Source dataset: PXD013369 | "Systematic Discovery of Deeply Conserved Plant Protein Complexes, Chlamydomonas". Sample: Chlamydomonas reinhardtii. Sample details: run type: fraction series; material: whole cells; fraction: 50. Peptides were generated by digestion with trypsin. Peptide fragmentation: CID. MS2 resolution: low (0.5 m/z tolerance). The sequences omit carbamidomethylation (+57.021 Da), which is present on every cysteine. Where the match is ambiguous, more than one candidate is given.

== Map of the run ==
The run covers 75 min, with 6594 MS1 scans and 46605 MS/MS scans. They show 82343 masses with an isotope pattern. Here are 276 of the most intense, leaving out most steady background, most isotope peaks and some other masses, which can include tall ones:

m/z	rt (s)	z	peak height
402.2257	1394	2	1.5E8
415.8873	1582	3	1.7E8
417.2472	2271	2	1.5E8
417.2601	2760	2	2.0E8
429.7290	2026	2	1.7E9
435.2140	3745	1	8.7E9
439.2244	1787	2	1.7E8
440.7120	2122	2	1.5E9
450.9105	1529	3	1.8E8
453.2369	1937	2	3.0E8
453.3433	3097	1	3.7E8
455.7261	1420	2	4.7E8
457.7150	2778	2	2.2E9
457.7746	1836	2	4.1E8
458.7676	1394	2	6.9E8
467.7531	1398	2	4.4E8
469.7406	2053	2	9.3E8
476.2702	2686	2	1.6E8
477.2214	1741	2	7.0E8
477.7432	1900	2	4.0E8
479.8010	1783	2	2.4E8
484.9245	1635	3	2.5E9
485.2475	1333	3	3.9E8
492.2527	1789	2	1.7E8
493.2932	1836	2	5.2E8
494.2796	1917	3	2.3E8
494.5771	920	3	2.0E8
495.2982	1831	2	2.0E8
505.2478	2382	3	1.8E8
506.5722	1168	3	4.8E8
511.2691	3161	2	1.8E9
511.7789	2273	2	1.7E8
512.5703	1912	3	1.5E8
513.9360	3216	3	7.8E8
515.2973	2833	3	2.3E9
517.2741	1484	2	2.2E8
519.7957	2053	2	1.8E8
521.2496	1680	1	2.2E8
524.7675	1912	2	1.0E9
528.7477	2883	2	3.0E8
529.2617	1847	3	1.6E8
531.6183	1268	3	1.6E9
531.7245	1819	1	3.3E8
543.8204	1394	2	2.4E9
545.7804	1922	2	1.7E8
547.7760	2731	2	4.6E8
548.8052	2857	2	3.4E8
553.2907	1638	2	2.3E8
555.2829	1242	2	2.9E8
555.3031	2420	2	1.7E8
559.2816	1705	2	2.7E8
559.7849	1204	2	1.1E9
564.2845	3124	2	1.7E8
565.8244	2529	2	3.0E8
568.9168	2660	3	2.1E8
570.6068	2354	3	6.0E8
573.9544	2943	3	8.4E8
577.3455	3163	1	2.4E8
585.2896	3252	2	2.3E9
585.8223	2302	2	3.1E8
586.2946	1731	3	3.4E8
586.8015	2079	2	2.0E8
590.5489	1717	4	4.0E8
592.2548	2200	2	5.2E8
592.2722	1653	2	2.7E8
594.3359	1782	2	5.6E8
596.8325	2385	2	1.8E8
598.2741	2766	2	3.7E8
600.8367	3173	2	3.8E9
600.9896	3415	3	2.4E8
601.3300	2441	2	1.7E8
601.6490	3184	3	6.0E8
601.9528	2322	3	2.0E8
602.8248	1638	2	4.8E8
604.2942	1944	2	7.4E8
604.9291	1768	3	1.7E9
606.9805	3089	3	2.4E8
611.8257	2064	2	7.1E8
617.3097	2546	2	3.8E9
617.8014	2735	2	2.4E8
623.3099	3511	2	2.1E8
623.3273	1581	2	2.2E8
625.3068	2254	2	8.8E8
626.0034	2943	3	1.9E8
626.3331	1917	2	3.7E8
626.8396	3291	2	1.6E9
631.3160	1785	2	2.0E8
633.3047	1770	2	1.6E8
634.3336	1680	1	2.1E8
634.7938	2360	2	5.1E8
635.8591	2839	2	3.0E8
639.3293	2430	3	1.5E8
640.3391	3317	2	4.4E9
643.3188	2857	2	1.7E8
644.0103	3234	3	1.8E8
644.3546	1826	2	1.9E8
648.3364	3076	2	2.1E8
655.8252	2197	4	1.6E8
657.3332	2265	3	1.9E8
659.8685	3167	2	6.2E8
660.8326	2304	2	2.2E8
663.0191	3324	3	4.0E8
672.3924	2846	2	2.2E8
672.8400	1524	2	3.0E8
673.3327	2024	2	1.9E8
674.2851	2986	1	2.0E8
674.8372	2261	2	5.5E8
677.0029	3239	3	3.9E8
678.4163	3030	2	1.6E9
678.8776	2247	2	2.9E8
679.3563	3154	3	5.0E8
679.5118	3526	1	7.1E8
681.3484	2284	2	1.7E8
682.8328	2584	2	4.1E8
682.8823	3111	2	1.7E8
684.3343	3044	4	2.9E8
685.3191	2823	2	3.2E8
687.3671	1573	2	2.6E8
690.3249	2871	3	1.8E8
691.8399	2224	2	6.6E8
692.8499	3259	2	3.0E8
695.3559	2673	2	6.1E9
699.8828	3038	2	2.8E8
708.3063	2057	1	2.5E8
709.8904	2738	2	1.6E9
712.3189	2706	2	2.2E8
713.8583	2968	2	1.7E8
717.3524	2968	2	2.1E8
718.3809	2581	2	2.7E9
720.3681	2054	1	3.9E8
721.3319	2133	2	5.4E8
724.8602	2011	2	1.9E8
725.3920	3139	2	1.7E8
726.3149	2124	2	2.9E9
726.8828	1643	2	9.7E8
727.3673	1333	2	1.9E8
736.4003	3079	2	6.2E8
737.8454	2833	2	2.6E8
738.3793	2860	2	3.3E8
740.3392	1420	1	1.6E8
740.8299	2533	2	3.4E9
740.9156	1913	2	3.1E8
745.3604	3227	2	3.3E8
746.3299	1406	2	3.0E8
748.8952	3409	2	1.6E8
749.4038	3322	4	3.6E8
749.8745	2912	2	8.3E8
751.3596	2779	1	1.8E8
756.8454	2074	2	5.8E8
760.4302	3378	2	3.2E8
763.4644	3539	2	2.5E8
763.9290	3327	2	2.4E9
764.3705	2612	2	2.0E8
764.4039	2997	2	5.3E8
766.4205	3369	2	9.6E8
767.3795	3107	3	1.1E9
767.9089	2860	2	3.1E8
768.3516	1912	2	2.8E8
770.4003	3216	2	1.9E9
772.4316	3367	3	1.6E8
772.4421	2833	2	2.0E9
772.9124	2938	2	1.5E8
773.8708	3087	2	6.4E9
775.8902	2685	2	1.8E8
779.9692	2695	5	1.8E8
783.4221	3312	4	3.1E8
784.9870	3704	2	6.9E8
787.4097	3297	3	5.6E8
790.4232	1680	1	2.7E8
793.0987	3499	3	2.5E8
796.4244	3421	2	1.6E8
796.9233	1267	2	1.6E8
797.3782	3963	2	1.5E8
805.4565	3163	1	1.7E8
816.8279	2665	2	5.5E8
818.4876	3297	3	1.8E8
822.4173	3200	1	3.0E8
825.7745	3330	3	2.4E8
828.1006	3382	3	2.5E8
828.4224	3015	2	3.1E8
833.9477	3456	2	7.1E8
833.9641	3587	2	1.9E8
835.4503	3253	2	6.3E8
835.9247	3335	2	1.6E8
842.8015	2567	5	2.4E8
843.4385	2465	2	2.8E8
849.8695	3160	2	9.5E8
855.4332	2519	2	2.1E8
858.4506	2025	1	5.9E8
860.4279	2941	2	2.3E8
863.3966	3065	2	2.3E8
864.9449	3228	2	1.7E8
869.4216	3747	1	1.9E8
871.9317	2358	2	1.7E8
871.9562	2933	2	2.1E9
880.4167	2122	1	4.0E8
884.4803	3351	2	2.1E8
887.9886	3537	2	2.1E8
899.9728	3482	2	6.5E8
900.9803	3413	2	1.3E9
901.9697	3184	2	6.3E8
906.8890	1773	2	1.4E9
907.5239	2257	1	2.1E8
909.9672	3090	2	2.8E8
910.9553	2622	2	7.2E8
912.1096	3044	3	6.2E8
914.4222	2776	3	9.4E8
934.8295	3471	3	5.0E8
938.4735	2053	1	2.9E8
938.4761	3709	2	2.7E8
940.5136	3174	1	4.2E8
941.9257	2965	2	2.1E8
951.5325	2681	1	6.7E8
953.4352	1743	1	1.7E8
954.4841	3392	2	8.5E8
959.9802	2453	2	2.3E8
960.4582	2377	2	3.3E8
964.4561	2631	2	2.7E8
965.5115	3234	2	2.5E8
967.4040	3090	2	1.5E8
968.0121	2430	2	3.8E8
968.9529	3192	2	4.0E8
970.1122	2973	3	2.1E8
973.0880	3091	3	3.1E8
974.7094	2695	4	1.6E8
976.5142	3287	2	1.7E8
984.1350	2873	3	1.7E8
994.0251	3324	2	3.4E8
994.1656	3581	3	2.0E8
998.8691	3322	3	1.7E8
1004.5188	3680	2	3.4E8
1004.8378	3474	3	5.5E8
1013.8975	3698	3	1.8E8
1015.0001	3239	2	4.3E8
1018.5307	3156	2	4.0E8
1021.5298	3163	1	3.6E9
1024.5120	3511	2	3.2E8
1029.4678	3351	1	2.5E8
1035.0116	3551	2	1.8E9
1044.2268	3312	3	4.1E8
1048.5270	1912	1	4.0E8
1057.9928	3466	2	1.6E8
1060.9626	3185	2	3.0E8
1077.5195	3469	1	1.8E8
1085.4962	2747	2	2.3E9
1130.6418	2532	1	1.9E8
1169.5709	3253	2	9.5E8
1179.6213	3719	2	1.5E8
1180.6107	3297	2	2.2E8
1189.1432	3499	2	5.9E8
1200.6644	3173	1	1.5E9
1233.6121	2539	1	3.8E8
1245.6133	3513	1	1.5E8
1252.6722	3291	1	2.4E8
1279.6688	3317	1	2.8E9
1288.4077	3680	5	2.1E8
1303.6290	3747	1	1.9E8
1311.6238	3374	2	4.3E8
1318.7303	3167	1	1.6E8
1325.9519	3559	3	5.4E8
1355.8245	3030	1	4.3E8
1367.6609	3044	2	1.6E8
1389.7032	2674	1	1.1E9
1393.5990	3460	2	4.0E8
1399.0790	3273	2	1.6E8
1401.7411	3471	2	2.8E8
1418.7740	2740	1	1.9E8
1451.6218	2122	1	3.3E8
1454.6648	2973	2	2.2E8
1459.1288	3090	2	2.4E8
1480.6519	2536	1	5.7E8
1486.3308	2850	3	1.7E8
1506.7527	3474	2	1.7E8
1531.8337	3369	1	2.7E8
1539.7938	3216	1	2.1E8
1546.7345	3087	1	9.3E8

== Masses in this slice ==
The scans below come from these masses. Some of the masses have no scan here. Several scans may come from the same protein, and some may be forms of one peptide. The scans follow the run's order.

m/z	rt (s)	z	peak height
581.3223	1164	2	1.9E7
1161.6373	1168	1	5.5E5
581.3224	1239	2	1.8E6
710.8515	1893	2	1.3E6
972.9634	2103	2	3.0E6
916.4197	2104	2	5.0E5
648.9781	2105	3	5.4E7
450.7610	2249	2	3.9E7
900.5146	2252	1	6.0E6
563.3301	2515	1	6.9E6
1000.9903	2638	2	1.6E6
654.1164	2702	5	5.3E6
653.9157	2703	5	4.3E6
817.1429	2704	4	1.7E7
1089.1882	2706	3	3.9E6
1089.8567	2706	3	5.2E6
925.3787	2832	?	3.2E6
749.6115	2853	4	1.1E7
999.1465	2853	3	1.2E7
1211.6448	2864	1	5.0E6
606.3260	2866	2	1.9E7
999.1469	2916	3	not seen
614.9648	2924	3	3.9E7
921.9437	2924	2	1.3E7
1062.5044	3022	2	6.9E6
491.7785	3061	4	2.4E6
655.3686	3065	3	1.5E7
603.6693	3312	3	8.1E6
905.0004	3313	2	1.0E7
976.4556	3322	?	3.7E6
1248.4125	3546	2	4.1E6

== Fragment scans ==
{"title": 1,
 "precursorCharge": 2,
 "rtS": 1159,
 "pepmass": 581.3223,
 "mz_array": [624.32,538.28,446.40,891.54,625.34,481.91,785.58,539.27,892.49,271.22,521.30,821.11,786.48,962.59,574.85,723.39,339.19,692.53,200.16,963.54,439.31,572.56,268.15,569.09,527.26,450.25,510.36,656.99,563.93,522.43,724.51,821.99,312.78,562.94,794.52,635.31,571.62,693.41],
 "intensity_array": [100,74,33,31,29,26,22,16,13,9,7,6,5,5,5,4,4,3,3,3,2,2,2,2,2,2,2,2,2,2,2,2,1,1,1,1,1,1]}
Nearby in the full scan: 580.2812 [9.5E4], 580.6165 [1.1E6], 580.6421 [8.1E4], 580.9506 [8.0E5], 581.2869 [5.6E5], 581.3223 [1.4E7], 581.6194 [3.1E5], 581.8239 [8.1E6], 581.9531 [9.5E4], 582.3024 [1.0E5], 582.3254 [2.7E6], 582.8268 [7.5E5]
Candidates, best first:
1. AQAPAVPPPTGR (very high)
Annotated peaks: 200.16 -> b2, 271.22 -> b3, 439.31 -> b5, 446.40 -> y9^2, 481.91 -> y10^2, 521.30 -> b6-NH3, 522.43 -> b6-NH3 isotope, 527.26 -> y5, 538.28 -> b6, 539.27 -> b6 isotope, 572.56 -> parent-H2O^2, 624.32 -> y6, 625.34 -> y6 isotope, 723.39 -> y7, 724.51 -> y7 isotope, 891.54 -> y9, 892.49 -> y9 isotope, 962.59 -> y10, 963.54 -> y10 isotope

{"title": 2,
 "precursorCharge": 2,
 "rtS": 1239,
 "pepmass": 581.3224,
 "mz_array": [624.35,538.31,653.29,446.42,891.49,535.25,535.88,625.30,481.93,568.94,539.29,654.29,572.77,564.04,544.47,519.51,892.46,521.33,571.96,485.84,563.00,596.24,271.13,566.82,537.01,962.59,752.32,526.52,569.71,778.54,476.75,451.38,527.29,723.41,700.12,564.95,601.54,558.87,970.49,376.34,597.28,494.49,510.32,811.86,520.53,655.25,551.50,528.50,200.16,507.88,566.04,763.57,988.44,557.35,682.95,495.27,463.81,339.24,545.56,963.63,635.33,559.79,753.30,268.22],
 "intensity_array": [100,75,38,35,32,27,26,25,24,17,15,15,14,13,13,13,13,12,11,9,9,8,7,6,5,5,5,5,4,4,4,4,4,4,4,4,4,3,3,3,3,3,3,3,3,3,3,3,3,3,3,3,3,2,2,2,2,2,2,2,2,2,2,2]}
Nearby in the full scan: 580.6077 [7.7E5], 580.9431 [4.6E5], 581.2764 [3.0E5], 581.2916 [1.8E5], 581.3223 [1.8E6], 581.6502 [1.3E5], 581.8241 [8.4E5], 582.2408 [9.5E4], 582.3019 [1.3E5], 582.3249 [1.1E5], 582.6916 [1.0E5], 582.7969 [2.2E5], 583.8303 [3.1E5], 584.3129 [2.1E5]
Same precursor as scan 1. Shared peaks include scan 1's b3, b6, y6, y7, y9, y9^2, y10 and y10^2.
Candidates, best first:
1. AQAPAVPPPTGR (very high)
Annotated peaks: 200.16 -> b2, 271.13 -> b3, 446.42 -> y9^2, 481.93 -> y10^2, 521.33 -> b6-NH3, 538.31 -> b6, 539.29 -> b6 isotope, 624.35 -> y6, 625.30 -> y6 isotope, 635.33 -> b7, 723.41 -> y7, 891.49 -> y9, 892.46 -> y9 isotope, 962.59 -> y10, 963.63 -> y10 isotope, 970.49 -> b11-NH3

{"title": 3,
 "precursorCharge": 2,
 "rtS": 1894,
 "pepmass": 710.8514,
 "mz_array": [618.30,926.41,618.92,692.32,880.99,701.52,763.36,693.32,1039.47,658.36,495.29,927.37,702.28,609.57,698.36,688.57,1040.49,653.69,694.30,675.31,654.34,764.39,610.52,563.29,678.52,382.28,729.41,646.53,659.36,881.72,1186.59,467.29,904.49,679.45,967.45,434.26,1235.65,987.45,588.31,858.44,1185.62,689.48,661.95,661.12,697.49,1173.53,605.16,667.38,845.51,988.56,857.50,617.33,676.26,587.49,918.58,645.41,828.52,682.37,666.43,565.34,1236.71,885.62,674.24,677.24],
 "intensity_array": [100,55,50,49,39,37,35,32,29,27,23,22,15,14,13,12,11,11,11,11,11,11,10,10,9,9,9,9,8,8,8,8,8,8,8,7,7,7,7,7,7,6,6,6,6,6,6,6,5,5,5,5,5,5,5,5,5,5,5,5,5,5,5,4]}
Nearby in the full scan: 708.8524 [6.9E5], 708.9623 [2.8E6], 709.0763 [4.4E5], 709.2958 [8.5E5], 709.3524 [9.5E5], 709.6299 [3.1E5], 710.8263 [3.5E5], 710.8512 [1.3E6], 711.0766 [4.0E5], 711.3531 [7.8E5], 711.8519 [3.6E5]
Candidates, best first:
1. GGAPVLYAEEGETK (very high)
Annotated peaks: 382.28 -> b5, 434.26 -> y4, 467.29 -> a6, 495.29 -> b6, 563.29 -> y5, 618.30 -> y11^2, 658.36 -> b7, 659.36 -> b7 isotope, 674.24 -> y6-H2O, 675.31 -> y6-NH3, 676.26 -> y6-NH3 isotope, 682.37 -> y13^2, 692.32 -> y6, 701.52 -> parent-H2O^2, 729.41 -> b8, 763.36 -> y7, 764.39 -> y7 isotope, 858.44 -> b9, 926.41 -> y8, 927.37 -> y8 isotope, 987.45 -> b10, 988.56 -> b10 isotope, 1039.47 -> y9, 1040.49 -> y9 isotope, 1173.53 -> b12, 1235.65 -> y11, 1236.71 -> y11 isotope

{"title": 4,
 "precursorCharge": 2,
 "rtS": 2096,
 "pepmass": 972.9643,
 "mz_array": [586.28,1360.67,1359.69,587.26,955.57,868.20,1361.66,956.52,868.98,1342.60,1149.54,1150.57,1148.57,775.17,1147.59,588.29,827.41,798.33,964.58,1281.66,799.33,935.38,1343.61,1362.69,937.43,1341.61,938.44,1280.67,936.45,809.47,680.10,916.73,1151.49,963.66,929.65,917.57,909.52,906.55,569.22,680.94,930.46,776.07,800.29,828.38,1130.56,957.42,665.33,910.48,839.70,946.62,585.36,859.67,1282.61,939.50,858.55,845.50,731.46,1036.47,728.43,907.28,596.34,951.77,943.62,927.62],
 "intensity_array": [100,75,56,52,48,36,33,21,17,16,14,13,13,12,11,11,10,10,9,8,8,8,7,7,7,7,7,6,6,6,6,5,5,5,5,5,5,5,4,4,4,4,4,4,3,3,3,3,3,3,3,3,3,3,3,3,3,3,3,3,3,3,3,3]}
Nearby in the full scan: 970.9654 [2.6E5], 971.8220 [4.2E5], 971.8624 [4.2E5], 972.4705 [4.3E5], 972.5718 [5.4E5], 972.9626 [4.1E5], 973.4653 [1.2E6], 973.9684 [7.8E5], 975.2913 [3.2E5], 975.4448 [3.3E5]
Candidates, best first:
1. LPGEGPNPFTHPDPGQER (very high)
Annotated peaks: 569.22 -> y5-NH3, 586.28 -> y5, 587.26 -> y5 isotope, 665.33 -> b7, 775.17 -> y14^2, 798.33 -> y7, 868.20 -> y16^2, 909.52 -> b9, 910.48 -> b9 isotope, 935.38 -> y8, 936.45 -> y8 isotope, 1036.47 -> y9, 1130.56 -> b11-NH3, 1147.59 -> b11, 1280.67 -> y11, 1341.61 -> b13-H2O, 1342.60 -> b13-NH3, 1343.61 -> b13-NH3 isotope, 1359.69 -> b13

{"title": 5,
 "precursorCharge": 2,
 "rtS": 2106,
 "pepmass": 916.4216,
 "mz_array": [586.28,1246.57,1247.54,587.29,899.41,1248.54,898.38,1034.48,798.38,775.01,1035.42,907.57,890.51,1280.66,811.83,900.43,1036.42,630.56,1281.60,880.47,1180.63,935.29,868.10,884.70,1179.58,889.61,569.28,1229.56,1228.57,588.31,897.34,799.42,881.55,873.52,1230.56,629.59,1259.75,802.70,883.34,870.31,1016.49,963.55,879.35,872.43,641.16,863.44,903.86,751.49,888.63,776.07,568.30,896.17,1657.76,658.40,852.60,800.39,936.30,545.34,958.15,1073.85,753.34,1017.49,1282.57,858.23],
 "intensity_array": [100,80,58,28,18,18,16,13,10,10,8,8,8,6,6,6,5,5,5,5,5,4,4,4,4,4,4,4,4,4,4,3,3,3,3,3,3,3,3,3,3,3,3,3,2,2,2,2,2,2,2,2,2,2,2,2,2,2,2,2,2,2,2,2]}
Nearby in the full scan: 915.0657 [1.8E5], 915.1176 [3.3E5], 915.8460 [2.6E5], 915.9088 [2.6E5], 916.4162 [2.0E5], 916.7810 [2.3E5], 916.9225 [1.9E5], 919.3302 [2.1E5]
Against scan 4, this peptide measures about 113.09 Da lighter. The two peak together, so the shorter may have broken off the longer in the ion source. Recurring here: scan 4's y5, y7, y11 and y14^2. Moved by the same mass: scan 4's b11 to 1034.48 (b10 here), b13 to 1246.57 (b12 here).
Candidates, best first:
1. PGEGPNPFTHPDPGQER (very high)
Annotated peaks: 568.30 -> y5-H2O, 569.28 -> y5-NH3, 586.28 -> y5, 587.29 -> y5 isotope, 775.01 -> y14^2, 798.38 -> y7, 799.42 -> y7 isotope, 879.35 -> b9-H2O, 880.47 -> b9-NH3, 881.55 -> b9-NH3 isotope, 897.34 -> b9, 907.57 -> parent-H2O^2, 1016.49 -> b10-H2O, 1034.48 -> b10, 1035.42 -> b10 isotope, 1228.57 -> b12-H2O, 1229.56 -> b12-NH3, 1230.56 -> b12-NH3 isotope, 1246.57 -> b12, 1247.54 -> b12 isotope, 1280.66 -> y11, 1281.60 -> y11 isotope, 1657.76 -> b16

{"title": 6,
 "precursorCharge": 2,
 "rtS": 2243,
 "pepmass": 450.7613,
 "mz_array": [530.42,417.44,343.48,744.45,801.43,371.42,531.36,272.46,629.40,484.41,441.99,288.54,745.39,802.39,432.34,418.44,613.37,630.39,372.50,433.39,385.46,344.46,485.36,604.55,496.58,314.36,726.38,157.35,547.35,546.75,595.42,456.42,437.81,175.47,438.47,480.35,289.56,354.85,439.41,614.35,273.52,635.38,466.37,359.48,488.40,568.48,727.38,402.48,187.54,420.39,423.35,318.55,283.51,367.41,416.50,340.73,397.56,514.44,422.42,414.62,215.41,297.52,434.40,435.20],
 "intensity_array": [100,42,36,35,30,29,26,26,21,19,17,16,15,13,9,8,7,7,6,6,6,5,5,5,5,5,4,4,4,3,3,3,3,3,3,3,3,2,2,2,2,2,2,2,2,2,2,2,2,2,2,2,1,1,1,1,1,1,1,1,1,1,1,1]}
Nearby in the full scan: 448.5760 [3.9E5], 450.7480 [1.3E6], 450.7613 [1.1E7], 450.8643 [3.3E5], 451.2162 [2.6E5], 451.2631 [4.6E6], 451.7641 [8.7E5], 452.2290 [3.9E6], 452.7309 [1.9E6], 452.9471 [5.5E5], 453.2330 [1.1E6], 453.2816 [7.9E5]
Candidates, best first:
1. VGDVLELR (very high)
Annotated peaks: 272.46 -> b3, 288.54 -> y2, 371.42 -> b4, 372.50 -> b4 isotope, 417.44 -> y3, 418.44 -> y3 isotope, 441.99 -> parent-H2O^2, 456.42 -> a5, 466.37 -> b5-H2O, 484.41 -> b5, 485.36 -> b5 isotope, 530.42 -> y4, 531.36 -> y4 isotope, 595.42 -> b6-H2O, 613.37 -> b6, 614.35 -> b6 isotope, 629.40 -> y5, 630.39 -> y5 isotope, 744.45 -> y6, 745.39 -> y6 isotope, 801.43 -> y7, 802.39 -> y7 isotope

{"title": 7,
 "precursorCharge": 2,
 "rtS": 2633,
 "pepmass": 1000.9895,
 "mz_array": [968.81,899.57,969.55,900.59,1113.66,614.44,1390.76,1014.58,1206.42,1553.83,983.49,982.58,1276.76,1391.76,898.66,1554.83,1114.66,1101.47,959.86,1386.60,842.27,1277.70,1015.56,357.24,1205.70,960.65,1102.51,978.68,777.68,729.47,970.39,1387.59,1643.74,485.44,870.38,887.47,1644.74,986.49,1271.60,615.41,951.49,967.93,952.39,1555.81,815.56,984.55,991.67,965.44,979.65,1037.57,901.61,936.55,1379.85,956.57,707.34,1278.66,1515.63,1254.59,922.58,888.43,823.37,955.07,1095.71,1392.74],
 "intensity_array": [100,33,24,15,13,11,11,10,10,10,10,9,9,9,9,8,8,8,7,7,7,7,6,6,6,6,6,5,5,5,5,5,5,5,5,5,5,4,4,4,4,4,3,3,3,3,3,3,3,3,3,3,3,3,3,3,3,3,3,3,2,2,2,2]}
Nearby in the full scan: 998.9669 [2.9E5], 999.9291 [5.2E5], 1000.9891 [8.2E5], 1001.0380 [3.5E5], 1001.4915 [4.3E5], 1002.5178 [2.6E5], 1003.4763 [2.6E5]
Candidates, best first:
1. GM(+15.99)LEYNYVDGLDEKPLK via the M+1 peak (very high)
Annotated peaks: 357.24 -> y3, 485.44 -> y4, 614.44 -> y5, 615.41 -> y5 isotope, 707.34 -> b6-NH3, 729.47 -> y6, 870.38 -> b7-NH3, 887.47 -> b7, 888.43 -> b7 isotope, 898.66 -> y15^2, 899.57 -> y8, 900.59 -> y8 isotope, 969.55 -> b8-NH3, 970.39 -> b8-NH3 isotope, 986.49 -> b8, 991.67 -> parent-H2O^2, 1014.58 -> y9, 1015.56 -> y9 isotope, 1095.71 -> y10-H2O, 1101.47 -> b9, 1102.51 -> b9 isotope, 1113.66 -> y10, 1114.66 -> y10 isotope, 1254.59 -> b11-NH3, 1271.60 -> b11, 1276.76 -> y11, 1277.70 -> y11 isotope, 1386.60 -> b12, 1387.59 -> b12 isotope, 1390.76 -> y12, 1391.76 -> y12 isotope, 1515.63 -> b13, 1553.83 -> y13, 1554.83 -> y13 isotope, 1643.74 -> b14, 1644.74 -> b14 isotope

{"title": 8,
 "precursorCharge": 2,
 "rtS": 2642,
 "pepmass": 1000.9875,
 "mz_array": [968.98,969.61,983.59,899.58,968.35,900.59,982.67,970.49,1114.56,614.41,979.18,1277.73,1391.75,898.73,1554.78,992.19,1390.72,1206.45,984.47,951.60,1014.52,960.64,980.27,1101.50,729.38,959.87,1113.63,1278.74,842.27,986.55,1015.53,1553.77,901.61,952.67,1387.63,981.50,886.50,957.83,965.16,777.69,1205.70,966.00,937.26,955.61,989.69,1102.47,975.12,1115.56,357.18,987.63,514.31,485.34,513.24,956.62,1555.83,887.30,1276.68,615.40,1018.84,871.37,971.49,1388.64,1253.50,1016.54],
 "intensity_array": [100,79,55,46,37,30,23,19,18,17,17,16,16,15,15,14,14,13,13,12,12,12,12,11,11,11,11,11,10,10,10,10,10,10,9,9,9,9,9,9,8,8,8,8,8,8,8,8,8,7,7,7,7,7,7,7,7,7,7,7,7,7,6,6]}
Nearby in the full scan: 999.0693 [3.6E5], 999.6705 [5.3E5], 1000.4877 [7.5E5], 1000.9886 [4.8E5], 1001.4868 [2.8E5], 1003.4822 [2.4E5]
Candidates, best first:
1. GM(+15.99)LEYNYVDGLDEKPLK via the M+1 peak (very high)
Annotated peaks: 357.18 -> y3, 485.34 -> y4, 614.41 -> y5, 615.40 -> y5 isotope, 729.38 -> y6, 777.69 -> y13^2, 898.73 -> y15^2, 899.58 -> y8, 900.59 -> y8 isotope, 968.35 -> b8-H2O, 986.55 -> b8, 987.63 -> b8 isotope, 1014.52 -> y9, 1015.53 -> y9 isotope, 1101.50 -> b9, 1102.47 -> b9 isotope, 1113.63 -> y10, 1253.50 -> b11-H2O, 1276.68 -> y11, 1390.72 -> y12, 1553.77 -> y13

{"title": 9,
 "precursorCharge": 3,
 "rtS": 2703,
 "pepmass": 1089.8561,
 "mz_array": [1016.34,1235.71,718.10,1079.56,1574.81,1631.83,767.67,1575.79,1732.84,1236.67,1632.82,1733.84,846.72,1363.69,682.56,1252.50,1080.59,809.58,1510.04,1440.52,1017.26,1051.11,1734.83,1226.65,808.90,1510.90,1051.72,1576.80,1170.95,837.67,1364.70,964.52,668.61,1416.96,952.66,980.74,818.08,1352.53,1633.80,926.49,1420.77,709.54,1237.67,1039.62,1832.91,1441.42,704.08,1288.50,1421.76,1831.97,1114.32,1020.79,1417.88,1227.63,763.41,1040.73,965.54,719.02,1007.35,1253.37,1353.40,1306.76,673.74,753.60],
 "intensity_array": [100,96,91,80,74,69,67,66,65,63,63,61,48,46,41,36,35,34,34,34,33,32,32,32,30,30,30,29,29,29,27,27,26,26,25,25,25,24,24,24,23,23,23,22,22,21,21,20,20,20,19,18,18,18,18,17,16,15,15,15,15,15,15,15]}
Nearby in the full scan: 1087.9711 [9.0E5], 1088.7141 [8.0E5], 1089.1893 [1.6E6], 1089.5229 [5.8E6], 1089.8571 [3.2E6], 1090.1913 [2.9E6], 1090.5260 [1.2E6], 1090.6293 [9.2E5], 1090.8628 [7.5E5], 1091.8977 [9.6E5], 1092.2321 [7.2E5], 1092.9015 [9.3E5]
Candidates, best first:
1. DRDGVGHN(+0.98)IDFHAVTGPGGGAPVLYAEEGETK via the M+1 peak (moderate)
2. DRDGVGHNIDFHAVTGPGGGAPVLYAEEGETK via the M+2 peak (very low)
Deamidation and a 13C precursor both add about 1 Da.
Annotated peaks (first sequence): 682.56 -> y13^2, 763.41 -> y7, 846.72 -> b16^2, 926.49 -> y8, 952.66 -> b19^2, 1007.35 -> b30^3 or b21-H2O^2, 1016.34 -> b21^2, 1020.79 -> y21^2, 1039.62 -> y9, 1040.73 -> y9 isotope, 1170.95 -> b24^2, 1235.71 -> y11, 1236.67 -> y11 isotope, 1252.50 -> b25^2, 1288.50 -> b26^2, 1306.76 -> y12, 1352.53 -> b27^2, 1363.69 -> y13, 1420.77 -> y14, 1421.76 -> y14 isotope, 1440.52 -> y29^2, 1510.04 -> b30^2, 1574.81 -> y16, 1575.79 -> y16 isotope, 1631.83 -> y17, 1632.82 -> y17 isotope, 1732.84 -> y18, 1733.84 -> y18 isotope, 1831.97 -> y19, 1832.91 -> y19 isotope

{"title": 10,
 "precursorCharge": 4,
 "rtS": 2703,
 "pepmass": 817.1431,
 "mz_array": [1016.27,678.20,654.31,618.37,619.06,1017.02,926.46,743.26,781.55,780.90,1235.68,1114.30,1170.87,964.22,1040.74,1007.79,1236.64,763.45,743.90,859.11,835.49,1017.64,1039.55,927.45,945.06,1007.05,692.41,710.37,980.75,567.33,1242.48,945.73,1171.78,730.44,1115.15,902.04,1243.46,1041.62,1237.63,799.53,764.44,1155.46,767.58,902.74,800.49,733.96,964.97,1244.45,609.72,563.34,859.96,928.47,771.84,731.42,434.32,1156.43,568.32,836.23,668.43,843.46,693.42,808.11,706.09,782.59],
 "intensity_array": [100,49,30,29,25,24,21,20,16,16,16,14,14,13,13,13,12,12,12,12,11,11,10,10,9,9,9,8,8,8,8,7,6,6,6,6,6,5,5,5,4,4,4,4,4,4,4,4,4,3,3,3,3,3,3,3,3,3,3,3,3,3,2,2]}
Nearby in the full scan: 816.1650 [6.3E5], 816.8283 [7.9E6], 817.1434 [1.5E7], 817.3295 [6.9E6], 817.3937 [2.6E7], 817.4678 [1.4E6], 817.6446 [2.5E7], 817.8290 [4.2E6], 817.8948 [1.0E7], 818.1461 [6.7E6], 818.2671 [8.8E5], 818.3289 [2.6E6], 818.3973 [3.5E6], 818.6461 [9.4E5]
Relative to scan 3, this peptide measures about 1844.86 Da heavier. Recurring here: scan 3's y4, y5, y6, y7, y8, y9, y11 and y11^2.
Candidates, best first:
1. DRDGVGHNIDFHAVTGPGGGAPVLYAEEGETK (high)
Annotated peaks: 434.32 -> y4, 563.34 -> y5, 618.37 -> y11^2, 654.31 -> b20^3 or y12^2, 692.41 -> y6, 693.42 -> y6 isotope, 710.37 -> b22^3, 743.26 -> b23^3, 763.45 -> y7, 764.44 -> y7 isotope, 780.90 -> b24^3, 859.11 -> b26^3, 926.46 -> y8, 927.45 -> y8 isotope, 945.06 -> b28^3, 980.75 -> b20^2, 1007.05 -> b21-H2O^2 or b30^3, 1016.27 -> b21^2, 1039.55 -> y9, 1040.74 -> b31^3, 1114.30 -> b23^2, 1170.87 -> b24^2, 1235.68 -> y11, 1236.64 -> y11 isotope

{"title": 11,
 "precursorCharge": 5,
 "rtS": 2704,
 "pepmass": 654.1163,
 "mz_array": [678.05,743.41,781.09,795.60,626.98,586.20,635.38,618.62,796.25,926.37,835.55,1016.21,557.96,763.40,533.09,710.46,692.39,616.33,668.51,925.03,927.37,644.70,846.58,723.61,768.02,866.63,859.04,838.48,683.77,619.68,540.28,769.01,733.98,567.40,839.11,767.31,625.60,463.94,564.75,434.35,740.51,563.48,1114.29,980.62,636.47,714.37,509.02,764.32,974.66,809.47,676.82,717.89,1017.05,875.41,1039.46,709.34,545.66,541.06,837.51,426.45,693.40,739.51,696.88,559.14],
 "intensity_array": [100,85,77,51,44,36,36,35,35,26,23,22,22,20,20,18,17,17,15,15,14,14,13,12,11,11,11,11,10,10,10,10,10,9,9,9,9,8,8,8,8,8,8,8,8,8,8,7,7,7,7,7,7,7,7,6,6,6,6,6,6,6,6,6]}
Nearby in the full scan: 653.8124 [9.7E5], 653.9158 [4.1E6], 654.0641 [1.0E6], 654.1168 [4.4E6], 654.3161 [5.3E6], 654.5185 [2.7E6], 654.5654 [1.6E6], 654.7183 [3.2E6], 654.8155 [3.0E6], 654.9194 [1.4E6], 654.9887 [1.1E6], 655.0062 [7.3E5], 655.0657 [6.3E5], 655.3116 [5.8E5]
Candidates, best first:
1. DRDGVGHNIDFHAVTGPGGGAPVLYAEEGETK via the M+1 peak (very high)
Annotated peaks: 434.35 -> y4, 463.94 -> y8^2, 540.28 -> b10^2, 563.48 -> y5, 616.33 -> b18^3, 618.62 -> y11^2, 635.38 -> b19^3, 678.05 -> b21^3, 692.39 -> y6, 693.40 -> y6 isotope, 717.89 -> b13^2, 739.51 -> y15^2, 743.41 -> b23^3, 763.40 -> y7, 764.32 -> y7 isotope, 767.31 -> b14^2, 781.09 -> b24^3, 846.58 -> b16^2, 926.37 -> y8, 927.37 -> y8 isotope, 980.62 -> b20^2, 1016.21 -> b21^2, 1039.46 -> y9, 1114.29 -> b23^2

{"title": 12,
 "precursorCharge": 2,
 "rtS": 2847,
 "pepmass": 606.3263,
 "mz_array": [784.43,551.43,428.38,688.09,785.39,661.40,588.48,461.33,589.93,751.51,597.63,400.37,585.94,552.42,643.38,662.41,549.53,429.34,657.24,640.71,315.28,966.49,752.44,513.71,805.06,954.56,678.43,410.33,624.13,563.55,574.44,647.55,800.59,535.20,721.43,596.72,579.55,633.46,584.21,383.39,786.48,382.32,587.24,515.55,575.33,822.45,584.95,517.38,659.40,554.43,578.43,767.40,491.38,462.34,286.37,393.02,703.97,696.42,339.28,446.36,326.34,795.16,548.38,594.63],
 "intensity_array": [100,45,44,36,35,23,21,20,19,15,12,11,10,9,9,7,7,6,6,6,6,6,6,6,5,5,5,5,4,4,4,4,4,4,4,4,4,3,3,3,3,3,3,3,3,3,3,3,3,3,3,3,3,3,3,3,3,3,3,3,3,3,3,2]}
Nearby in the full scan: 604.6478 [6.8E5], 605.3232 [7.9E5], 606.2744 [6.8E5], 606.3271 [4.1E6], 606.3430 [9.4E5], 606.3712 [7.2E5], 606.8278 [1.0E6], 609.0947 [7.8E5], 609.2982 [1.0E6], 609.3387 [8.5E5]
Candidates, best first:
1. DAAGLPLLPCGK (very high)
Annotated peaks: 315.28 -> b4, 400.37 -> a5, 410.33 -> b5-H2O, 428.38 -> b5, 429.34 -> b5 isotope, 461.33 -> y4, 462.34 -> y4 isotope, 574.44 -> y5, 597.63 -> parent-H2O^2, 751.51 -> b8, 752.44 -> b8 isotope, 784.43 -> y7, 785.39 -> y7 isotope, 954.56 -> y9

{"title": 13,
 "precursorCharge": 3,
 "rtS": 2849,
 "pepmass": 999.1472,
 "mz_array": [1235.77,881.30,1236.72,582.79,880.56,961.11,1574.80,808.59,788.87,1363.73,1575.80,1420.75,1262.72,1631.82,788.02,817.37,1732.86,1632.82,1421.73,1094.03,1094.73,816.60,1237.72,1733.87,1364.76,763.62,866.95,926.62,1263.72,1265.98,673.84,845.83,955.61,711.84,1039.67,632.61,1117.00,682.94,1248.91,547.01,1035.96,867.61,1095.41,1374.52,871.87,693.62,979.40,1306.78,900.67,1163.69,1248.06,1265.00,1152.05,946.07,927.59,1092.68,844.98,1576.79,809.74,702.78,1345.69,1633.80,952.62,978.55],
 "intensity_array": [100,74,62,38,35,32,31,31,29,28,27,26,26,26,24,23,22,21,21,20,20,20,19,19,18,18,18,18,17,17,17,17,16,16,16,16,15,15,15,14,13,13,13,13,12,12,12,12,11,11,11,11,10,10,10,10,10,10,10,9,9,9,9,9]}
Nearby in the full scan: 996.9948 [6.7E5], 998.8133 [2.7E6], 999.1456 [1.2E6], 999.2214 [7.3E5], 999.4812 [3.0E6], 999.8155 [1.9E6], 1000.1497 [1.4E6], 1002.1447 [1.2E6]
Candidates, best first:
1. DGVGHNIDFHAVTGPGGGAPVLYAEEGETK via the M+1 peak (very high)
Annotated peaks: 547.01 -> b10^2, 788.02 -> y16^2 or b16^2, 816.60 -> y17^2 or b17^2, 844.98 -> b18^2, 866.95 -> y18^2, 880.56 -> b19^2, 926.62 -> y8, 927.59 -> y8 isotope, 955.61 -> b9, 978.55 -> b21^2, 1039.67 -> y9, 1092.68 -> b10, 1094.03 -> y22^2, 1152.05 -> b24^2 or y23^2, 1163.69 -> b11, 1235.77 -> y11, 1236.72 -> y11 isotope, 1262.72 -> b12, 1263.72 -> b12 isotope, 1306.78 -> y12, 1345.69 -> b13-H2O or y13-H2O, 1363.73 -> y13 or b13, 1374.52 -> b28^2, 1420.75 -> y14 or b14, 1574.80 -> y16 or b16, 1631.82 -> y17 or b17, 1732.86 -> y18, 1733.87 -> y18 isotope

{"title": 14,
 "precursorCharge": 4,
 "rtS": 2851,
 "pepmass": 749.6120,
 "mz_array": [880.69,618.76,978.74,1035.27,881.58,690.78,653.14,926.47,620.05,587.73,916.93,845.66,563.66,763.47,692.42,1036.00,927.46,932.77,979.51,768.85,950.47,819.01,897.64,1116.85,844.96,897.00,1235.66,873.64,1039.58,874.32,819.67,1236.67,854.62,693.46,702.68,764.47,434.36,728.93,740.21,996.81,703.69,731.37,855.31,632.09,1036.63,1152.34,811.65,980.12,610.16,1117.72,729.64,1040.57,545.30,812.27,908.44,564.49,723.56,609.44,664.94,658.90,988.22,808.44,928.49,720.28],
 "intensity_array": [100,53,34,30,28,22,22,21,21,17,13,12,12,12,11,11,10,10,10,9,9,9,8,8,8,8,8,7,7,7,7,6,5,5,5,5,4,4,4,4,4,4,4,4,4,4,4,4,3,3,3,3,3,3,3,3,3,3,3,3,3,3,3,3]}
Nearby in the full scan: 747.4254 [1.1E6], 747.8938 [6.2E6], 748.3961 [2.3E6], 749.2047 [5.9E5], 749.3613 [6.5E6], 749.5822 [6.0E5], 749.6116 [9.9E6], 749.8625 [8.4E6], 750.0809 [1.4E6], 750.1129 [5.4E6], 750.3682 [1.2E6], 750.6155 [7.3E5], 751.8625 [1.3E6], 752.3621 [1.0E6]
Candidates, best first:
1. DGVGHNIDFHAVTGPGGGAPVLYAEEGETK via the M+1 peak (very high)
Annotated peaks: 434.36 -> y4, 587.73 -> b19^3, 618.76 -> y11^2, 620.05 -> b20^3, 653.14 -> b21^3, 690.78 -> b22^3, 692.42 -> y6, 763.47 -> y7, 764.47 -> y7 isotope, 808.44 -> b8, 844.96 -> b18^2, 880.69 -> b19^2, 916.93 -> y19^2 or b28^3, 926.47 -> y8, 927.46 -> y8 isotope, 950.47 -> b29^3, 978.74 -> b21^2, 1035.27 -> b22^2, 1039.58 -> y9, 1040.57 -> y9 isotope, 1116.85 -> b23^2, 1235.66 -> y11, 1236.67 -> y11 isotope

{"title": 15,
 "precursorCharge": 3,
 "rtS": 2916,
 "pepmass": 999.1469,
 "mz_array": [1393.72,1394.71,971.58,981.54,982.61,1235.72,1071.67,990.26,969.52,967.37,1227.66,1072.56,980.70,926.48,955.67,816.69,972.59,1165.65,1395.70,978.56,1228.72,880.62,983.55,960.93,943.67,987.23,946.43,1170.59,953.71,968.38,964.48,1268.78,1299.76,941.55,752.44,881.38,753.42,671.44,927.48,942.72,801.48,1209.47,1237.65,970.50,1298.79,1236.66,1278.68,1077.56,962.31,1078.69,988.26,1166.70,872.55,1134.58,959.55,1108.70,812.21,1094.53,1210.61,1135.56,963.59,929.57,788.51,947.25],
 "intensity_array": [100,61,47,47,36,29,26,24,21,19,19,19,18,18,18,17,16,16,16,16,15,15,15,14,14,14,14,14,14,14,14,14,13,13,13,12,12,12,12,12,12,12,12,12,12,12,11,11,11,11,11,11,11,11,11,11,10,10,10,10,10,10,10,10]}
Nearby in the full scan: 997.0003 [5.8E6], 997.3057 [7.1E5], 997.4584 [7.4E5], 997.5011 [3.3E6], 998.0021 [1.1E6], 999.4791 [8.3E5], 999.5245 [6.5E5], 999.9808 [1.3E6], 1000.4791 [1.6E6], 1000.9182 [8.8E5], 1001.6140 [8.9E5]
Candidates, best first:
1. DGVGHNIDFHAVTGPGGGAPVLYAEEGETK via the M+1 peak (very low)
Annotated peaks: 816.69 -> y17^2 or b17^2, 880.62 -> b19^2, 926.48 -> y8, 927.48 -> y8 isotope, 978.56 -> b21^2, 1235.72 -> y11, 1236.66 -> y11 isotope

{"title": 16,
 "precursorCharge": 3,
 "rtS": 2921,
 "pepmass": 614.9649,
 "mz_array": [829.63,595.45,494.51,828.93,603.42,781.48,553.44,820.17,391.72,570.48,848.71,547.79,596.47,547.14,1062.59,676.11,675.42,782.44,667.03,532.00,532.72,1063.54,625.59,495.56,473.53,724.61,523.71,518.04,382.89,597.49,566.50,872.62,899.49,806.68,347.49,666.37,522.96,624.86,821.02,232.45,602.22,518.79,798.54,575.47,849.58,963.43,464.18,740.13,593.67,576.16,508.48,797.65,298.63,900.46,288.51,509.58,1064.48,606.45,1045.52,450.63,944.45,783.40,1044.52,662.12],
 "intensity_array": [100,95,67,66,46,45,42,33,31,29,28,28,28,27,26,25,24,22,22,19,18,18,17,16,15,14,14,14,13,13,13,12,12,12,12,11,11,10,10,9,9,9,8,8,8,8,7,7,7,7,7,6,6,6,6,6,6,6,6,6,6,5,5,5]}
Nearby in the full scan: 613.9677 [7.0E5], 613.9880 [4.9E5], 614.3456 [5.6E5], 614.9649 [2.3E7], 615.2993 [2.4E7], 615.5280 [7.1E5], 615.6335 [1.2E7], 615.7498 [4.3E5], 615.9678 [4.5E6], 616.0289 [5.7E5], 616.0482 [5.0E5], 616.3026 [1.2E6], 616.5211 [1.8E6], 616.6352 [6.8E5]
Candidates, best first:
1. VSPLHTYTYWTFDGR (very high)
Annotated peaks: 232.45 -> y2, 347.49 -> y3, 450.63 -> b8^2, 494.51 -> y4, 495.56 -> y4 isotope, 523.71 -> y8^2, 532.00 -> b9^2, 595.45 -> y5, 596.47 -> y5 isotope, 624.86 -> b10^2, 675.42 -> b11^2, 740.13 -> b12-H2O^2, 781.48 -> y6, 782.44 -> y6 isotope, 797.65 -> b13-H2O^2, 798.54 -> b7, 806.68 -> b13^2, 820.17 -> y13-H2O^2, 828.93 -> y13^2, 872.62 -> y14^2, 899.49 -> b8, 900.46 -> b8 isotope, 944.45 -> y7, 1045.52 -> y8, 1062.59 -> b9, 1063.54 -> b9 isotope

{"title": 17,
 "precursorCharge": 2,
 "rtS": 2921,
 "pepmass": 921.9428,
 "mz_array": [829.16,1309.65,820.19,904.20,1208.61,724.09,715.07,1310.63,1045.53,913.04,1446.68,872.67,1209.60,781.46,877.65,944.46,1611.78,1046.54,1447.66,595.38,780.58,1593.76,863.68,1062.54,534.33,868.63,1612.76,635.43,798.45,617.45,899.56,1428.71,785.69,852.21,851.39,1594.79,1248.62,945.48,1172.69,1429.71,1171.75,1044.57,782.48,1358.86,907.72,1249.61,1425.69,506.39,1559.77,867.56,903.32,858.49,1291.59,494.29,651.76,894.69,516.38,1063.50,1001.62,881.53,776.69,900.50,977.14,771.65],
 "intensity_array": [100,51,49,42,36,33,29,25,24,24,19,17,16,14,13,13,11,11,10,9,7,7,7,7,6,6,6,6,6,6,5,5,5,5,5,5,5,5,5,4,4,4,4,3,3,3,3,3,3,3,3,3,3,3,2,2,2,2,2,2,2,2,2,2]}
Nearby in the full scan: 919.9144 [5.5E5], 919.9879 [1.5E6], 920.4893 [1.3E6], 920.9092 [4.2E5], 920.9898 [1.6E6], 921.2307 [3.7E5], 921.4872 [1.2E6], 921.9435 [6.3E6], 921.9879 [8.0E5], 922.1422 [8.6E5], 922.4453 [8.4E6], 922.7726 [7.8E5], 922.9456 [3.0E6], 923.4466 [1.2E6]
Same neutral mass as scan 16, at another charge and at about the same time. Shared peaks include that scan's b9, y4, y5, y6, y7, y8, y13^2 and y14^2.
Candidates, best first:
1. VSPLHTYTYWTFDGR (very high)
Annotated peaks: 494.29 -> y4, 506.39 -> a5, 516.38 -> b5-H2O, 534.33 -> b5, 595.38 -> y5, 617.45 -> b6-H2O, 635.43 -> b6, 715.07 -> y11-H2O^2, 724.09 -> y11^2, 781.46 -> y6, 782.48 -> y6 isotope, 798.45 -> b7, 820.19 -> y13-H2O^2, 829.16 -> y13^2, 872.67 -> y14^2, 881.53 -> b8-H2O, 899.56 -> b8, 900.50 -> b8 isotope, 913.04 -> parent-H2O^2, 944.46 -> y7, 945.48 -> y7 isotope, 1044.57 -> b9-H2O, 1045.53 -> y8, 1046.54 -> y8 isotope, 1062.54 -> b9, 1063.50 -> b9 isotope, 1208.61 -> y9, 1209.60 -> y9 isotope, 1248.62 -> b10, 1249.61 -> b10 isotope, 1291.59 -> y10-H2O, 1309.65 -> y10, 1310.63 -> y10 isotope, 1428.71 -> y11-H2O, 1446.68 -> y11, 1447.66 -> y11 isotope, 1559.77 -> y12, 1593.76 -> b13-H2O, 1594.79 -> b13-H2O isotope, 1611.78 -> b13, 1612.76 -> b13 isotope

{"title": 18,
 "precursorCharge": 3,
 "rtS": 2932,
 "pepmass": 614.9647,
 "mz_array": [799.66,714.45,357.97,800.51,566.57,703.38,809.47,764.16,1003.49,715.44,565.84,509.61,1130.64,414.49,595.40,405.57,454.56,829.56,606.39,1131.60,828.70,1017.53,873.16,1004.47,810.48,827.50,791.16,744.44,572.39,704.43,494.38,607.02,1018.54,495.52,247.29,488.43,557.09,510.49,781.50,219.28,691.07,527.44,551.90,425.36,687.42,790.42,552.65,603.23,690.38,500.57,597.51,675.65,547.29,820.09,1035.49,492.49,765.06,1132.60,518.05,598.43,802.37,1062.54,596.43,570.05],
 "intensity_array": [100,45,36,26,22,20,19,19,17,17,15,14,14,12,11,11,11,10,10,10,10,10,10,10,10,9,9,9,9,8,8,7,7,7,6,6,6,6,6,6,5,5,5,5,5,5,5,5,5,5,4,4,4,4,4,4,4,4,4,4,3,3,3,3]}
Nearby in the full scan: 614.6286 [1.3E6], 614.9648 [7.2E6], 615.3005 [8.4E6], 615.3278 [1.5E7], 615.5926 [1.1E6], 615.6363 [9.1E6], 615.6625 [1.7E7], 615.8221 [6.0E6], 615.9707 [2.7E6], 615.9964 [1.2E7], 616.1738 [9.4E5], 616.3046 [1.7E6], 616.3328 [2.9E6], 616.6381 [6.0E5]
Same precursor as scan 16 and at about the same time. Shared peaks include that scan's b9, y4, y5, y6 and y13^2.
Candidates, best first:
1. VSPLHTYTYWTFDGR (high)
Annotated peaks: 494.38 -> y4, 595.40 -> y5, 596.43 -> y5 isotope, 781.50 -> y6, 828.70 -> y13^2, 1062.54 -> b9

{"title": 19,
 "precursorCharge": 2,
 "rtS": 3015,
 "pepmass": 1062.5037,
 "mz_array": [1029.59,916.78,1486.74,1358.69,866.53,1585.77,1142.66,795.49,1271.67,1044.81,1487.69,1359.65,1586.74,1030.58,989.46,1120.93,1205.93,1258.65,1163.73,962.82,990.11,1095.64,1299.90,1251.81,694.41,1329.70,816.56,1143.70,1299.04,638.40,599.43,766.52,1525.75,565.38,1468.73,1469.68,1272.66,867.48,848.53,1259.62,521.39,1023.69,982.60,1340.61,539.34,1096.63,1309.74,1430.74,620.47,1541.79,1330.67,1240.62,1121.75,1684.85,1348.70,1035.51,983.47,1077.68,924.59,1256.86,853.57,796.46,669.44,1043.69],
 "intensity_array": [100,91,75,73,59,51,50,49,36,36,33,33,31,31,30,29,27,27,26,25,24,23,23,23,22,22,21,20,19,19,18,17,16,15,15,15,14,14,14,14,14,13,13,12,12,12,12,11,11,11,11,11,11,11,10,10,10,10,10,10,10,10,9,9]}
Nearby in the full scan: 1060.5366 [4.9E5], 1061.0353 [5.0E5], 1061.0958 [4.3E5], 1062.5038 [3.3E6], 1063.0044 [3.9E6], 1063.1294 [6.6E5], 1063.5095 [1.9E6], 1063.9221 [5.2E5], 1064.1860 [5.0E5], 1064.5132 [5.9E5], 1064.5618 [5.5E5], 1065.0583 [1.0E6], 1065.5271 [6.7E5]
Candidates, best first:
1. EFYVVQSEIYATESTETK (very high)
Annotated peaks: 521.39 -> b4-H2O, 539.34 -> b4, 565.38 -> y5, 620.47 -> b5-H2O, 638.40 -> b5, 694.41 -> y6, 766.52 -> b6, 795.49 -> y7, 796.46 -> y7 isotope, 848.53 -> y8-H2O, 853.57 -> b7, 866.53 -> y8, 867.48 -> y8 isotope, 924.59 -> y16^2, 982.60 -> b8, 983.47 -> b8 isotope, 1029.59 -> y9, 1030.58 -> y9 isotope, 1077.68 -> b9-H2O, 1095.64 -> b9, 1096.63 -> b9 isotope, 1142.66 -> y10, 1143.70 -> y10 isotope, 1240.62 -> b10-H2O, 1258.65 -> b10, 1259.62 -> b10 isotope, 1271.67 -> y11, 1272.66 -> y11 isotope, 1329.70 -> b11, 1330.67 -> b11 isotope, 1358.69 -> y12, 1359.65 -> y12 isotope, 1430.74 -> b12, 1468.73 -> y13-H2O, 1469.68 -> y13-H2O isotope, 1486.74 -> y13, 1487.69 -> y13 isotope, 1541.79 -> b13-H2O, 1585.77 -> y14, 1586.74 -> y14 isotope, 1684.85 -> y15

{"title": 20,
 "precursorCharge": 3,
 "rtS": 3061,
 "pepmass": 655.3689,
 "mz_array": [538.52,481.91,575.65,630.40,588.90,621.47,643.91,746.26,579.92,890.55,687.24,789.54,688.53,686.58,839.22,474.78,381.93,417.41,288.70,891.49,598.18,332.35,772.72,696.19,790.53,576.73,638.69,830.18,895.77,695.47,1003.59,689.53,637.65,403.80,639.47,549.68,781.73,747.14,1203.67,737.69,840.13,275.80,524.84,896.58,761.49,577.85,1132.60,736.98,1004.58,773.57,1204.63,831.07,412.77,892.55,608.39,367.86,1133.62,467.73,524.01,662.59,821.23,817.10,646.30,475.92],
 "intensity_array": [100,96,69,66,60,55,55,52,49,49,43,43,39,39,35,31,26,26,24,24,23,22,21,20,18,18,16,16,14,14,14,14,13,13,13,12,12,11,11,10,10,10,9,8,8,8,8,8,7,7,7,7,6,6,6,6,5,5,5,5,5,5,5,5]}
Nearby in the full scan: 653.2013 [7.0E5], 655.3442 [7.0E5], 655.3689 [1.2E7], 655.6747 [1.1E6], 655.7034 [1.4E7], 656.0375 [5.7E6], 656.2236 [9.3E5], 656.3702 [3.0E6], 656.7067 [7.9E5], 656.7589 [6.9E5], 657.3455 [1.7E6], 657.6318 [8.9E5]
Candidates, best first:
1. RSPAHLVAELTTLTADLR (very high)
Annotated peaks: 575.65 -> y5, 576.73 -> y5 isotope, 662.59 -> b6, 686.58 -> b13-H2O^2, 688.53 -> y6, 689.53 -> y6 isotope, 695.47 -> b13^2, 736.98 -> b14-H2O^2, 746.26 -> b14^2, 761.49 -> b7, 781.73 -> b15^2, 789.54 -> y7, 790.53 -> y7 isotope, 830.18 -> b16-H2O^2, 839.22 -> b16^2, 890.55 -> y8, 891.49 -> y8 isotope, 895.77 -> b17^2 or y17-H2O^2, 1003.59 -> y9, 1004.58 -> y9 isotope, 1132.60 -> y10, 1133.62 -> y10 isotope, 1203.67 -> y11, 1204.63 -> y11 isotope

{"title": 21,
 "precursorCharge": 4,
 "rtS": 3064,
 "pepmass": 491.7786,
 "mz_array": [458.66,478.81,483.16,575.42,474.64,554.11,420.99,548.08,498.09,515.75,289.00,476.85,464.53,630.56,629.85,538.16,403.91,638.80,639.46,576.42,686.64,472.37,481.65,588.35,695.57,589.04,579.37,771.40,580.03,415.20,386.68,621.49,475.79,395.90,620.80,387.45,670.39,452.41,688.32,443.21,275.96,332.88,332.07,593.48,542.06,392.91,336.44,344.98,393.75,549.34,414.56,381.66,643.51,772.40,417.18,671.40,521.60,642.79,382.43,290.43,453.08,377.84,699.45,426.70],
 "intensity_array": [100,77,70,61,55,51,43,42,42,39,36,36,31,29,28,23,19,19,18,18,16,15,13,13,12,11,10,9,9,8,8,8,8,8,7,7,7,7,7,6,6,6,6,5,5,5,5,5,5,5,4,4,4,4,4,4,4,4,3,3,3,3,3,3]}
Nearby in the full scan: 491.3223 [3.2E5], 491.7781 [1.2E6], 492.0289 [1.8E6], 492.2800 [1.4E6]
Same neutral mass as scan 20, at another charge and at about the same time. Shared peaks include that scan's b13^2, y5 and y6.
Candidates, best first:
1. RSPAHLVAELTTLTADLR (very high)
Annotated peaks: 472.37 -> b9-H2O^2, 481.65 -> b9^2, 538.16 -> b10^2, 549.34 -> b5, 575.42 -> y5, 576.42 -> y5 isotope, 579.37 -> b11-H2O^2, 588.35 -> b11^2, 629.85 -> b12-H2O^2, 638.80 -> b12^2, 670.39 -> y6-H2O, 686.64 -> b13-H2O^2, 688.32 -> y6, 695.57 -> b13^2, 771.40 -> y7-H2O, 772.40 -> y7-H2O isotope

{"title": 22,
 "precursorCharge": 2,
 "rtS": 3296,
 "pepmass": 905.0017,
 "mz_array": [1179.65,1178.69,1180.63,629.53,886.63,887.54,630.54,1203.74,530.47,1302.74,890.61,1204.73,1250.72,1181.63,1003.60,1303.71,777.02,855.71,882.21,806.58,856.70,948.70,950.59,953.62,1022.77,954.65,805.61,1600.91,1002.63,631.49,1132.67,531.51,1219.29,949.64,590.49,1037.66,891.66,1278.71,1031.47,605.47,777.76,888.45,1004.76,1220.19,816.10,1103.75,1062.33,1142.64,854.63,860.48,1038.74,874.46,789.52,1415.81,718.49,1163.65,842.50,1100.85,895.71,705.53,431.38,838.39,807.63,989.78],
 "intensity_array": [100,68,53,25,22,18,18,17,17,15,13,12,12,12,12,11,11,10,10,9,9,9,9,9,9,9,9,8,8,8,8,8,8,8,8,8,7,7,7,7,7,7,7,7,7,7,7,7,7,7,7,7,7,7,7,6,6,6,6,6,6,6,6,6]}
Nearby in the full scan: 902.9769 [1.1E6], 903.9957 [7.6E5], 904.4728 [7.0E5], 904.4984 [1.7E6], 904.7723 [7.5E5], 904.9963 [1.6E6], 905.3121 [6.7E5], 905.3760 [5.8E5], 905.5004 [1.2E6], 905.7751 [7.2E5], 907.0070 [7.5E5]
Candidates, best first:
1. SPAHLVAELTTLTADLR via the M+1 peak (high)
Annotated peaks: 605.47 -> b6, 777.02 -> y14^2, 789.52 -> y7, 805.61 -> b8, 890.61 -> y8, 891.66 -> y8 isotope, 895.71 -> parent-H2O^2, 1003.60 -> y9, 1004.76 -> y9 isotope, 1132.67 -> y10, 1203.74 -> y11, 1204.73 -> y11 isotope, 1302.74 -> y12, 1303.71 -> y12 isotope, 1415.81 -> y13

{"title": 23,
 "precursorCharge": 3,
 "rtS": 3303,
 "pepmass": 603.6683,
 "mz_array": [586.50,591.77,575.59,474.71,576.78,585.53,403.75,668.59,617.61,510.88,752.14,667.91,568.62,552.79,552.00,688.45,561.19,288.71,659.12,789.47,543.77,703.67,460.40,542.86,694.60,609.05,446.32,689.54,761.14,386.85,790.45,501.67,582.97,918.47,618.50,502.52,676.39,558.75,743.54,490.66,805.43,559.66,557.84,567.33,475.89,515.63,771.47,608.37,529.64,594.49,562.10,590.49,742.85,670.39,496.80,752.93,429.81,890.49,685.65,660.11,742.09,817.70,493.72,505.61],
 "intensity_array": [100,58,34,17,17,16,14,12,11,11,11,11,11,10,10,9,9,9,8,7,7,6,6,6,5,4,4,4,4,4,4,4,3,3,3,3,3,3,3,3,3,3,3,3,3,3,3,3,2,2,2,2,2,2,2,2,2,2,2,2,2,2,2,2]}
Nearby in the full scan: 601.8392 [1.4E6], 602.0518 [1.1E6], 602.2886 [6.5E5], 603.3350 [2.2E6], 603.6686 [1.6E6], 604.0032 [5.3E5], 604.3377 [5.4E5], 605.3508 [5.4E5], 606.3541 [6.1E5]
Candidates, best first:
1. SPAHLVAELTTLTADLR via the M+1 peak (very high)
Annotated peaks: 552.00 -> b11-H2O^2, 561.19 -> b11^2, 575.59 -> y5, 576.78 -> y5 isotope, 617.61 -> b12^2, 667.91 -> b13^2, 676.39 -> b7, 688.45 -> y6, 689.54 -> y6 isotope, 752.14 -> b15-H2O^2, 789.47 -> y7, 790.45 -> y7 isotope, 805.43 -> b8

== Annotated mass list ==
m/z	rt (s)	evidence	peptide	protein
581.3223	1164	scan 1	AQAPAVPPPTGR	Copper-containing nitrite reductase (A0A2K3DGH0)
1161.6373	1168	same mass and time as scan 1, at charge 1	AQAPAVPPPTGR	Copper-containing nitrite reductase (A0A2K3DGH0)
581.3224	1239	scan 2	AQAPAVPPPTGR	Copper-containing nitrite reductase (A0A2K3DGH0)
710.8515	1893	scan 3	GGAPVLYAEEGETK	Copper-containing nitrite reductase (A0A2K3DGH0)
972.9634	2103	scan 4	LPGEGPNPFTHPDPGQER	Copper-containing nitrite reductase (A0A2K3DGH0)
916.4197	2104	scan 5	PGEGPNPFTHPDPGQER	Copper-containing nitrite reductase (A0A2K3DGH0)
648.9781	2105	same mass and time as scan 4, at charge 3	LPGEGPNPFTHPDPGQER	Copper-containing nitrite reductase (A0A2K3DGH0)
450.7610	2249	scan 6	VGDVLELR	Copper-containing nitrite reductase (A0A2K3DGH0)
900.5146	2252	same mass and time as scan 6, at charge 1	VGDVLELR	Copper-containing nitrite reductase (A0A2K3DGH0)
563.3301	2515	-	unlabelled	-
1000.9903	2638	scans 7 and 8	GM(+15.99)LEYNYVDGLDEKPLK via the M+1 peak	Copper-containing nitrite reductase (A0A2K3DGH0)
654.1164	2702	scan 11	DRDGVGHNIDFHAVTGPGGGAPVLYAEEGETK via the M+1 peak	Copper-containing nitrite reductase (A0A2K3DGH0)
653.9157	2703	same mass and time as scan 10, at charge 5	DRDGVGHNIDFHAVTGPGGGAPVLYAEEGETK	Copper-containing nitrite reductase (A0A2K3DGH0)
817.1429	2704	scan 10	DRDGVGHNIDFHAVTGPGGGAPVLYAEEGETK	Copper-containing nitrite reductase (A0A2K3DGH0)
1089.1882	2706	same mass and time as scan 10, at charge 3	DRDGVGHNIDFHAVTGPGGGAPVLYAEEGETK	Copper-containing nitrite reductase (A0A2K3DGH0)
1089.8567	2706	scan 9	DRDGVGHN(+0.98)IDFHAVTGPGGGAPVLYAEEGETK via the M+1 peak (uncertain)	Copper-containing nitrite reductase (A0A2K3DGH0)
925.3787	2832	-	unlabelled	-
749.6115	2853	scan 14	DGVGHNIDFHAVTGPGGGAPVLYAEEGETK via the M+1 peak	Copper-containing nitrite reductase (A0A2K3DGH0)
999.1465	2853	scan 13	DGVGHNIDFHAVTGPGGGAPVLYAEEGETK via the M+1 peak	Copper-containing nitrite reductase (A0A2K3DGH0)
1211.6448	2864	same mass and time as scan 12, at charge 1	DAAGLPLLPCGK	Copper-containing nitrite reductase (A0A2K3DGH0)
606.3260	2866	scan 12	DAAGLPLLPCGK	Copper-containing nitrite reductase (A0A2K3DGH0)
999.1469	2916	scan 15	DGVGHNIDFHAVTGPGGGAPVLYAEEGETK via the M+1 peak (only a guess)	Copper-containing nitrite reductase (A0A2K3DGH0), if the peptide is right
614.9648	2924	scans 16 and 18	VSPLHTYTYWTFDGR	Copper-containing nitrite reductase (A0A2K3DGH0)
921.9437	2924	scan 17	VSPLHTYTYWTFDGR	Copper-containing nitrite reductase (A0A2K3DGH0)
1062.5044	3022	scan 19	EFYVVQSEIYATESTETK	Copper-containing nitrite reductase (A0A2K3DGH0)
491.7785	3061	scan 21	RSPAHLVAELTTLTADLR	Copper-containing nitrite reductase (A0A2K3DGH0)
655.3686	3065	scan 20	RSPAHLVAELTTLTADLR	Copper-containing nitrite reductase (A0A2K3DGH0)
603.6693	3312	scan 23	SPAHLVAELTTLTADLR via the M+1 peak	Copper-containing nitrite reductase (A0A2K3DGH0)
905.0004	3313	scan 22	SPAHLVAELTTLTADLR via the M+1 peak	Copper-containing nitrite reductase (A0A2K3DGH0)
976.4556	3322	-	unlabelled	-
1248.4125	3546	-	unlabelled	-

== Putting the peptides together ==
- Scans 1, 2, 3, 4, 5, 6, 7, 8, 9, 10, 11, 12, 13, 14, 16, 17, 18, 19, 20, 21, 22 and 23: 13 peptides of Copper-containing nitrite reductase (CHLRE_08g360550v5, A0A2K3DGH0). These scans cover residues 226-300, 310-317, 322-353 and 400-434 of its 568 residues. Scan 15 may belong here too.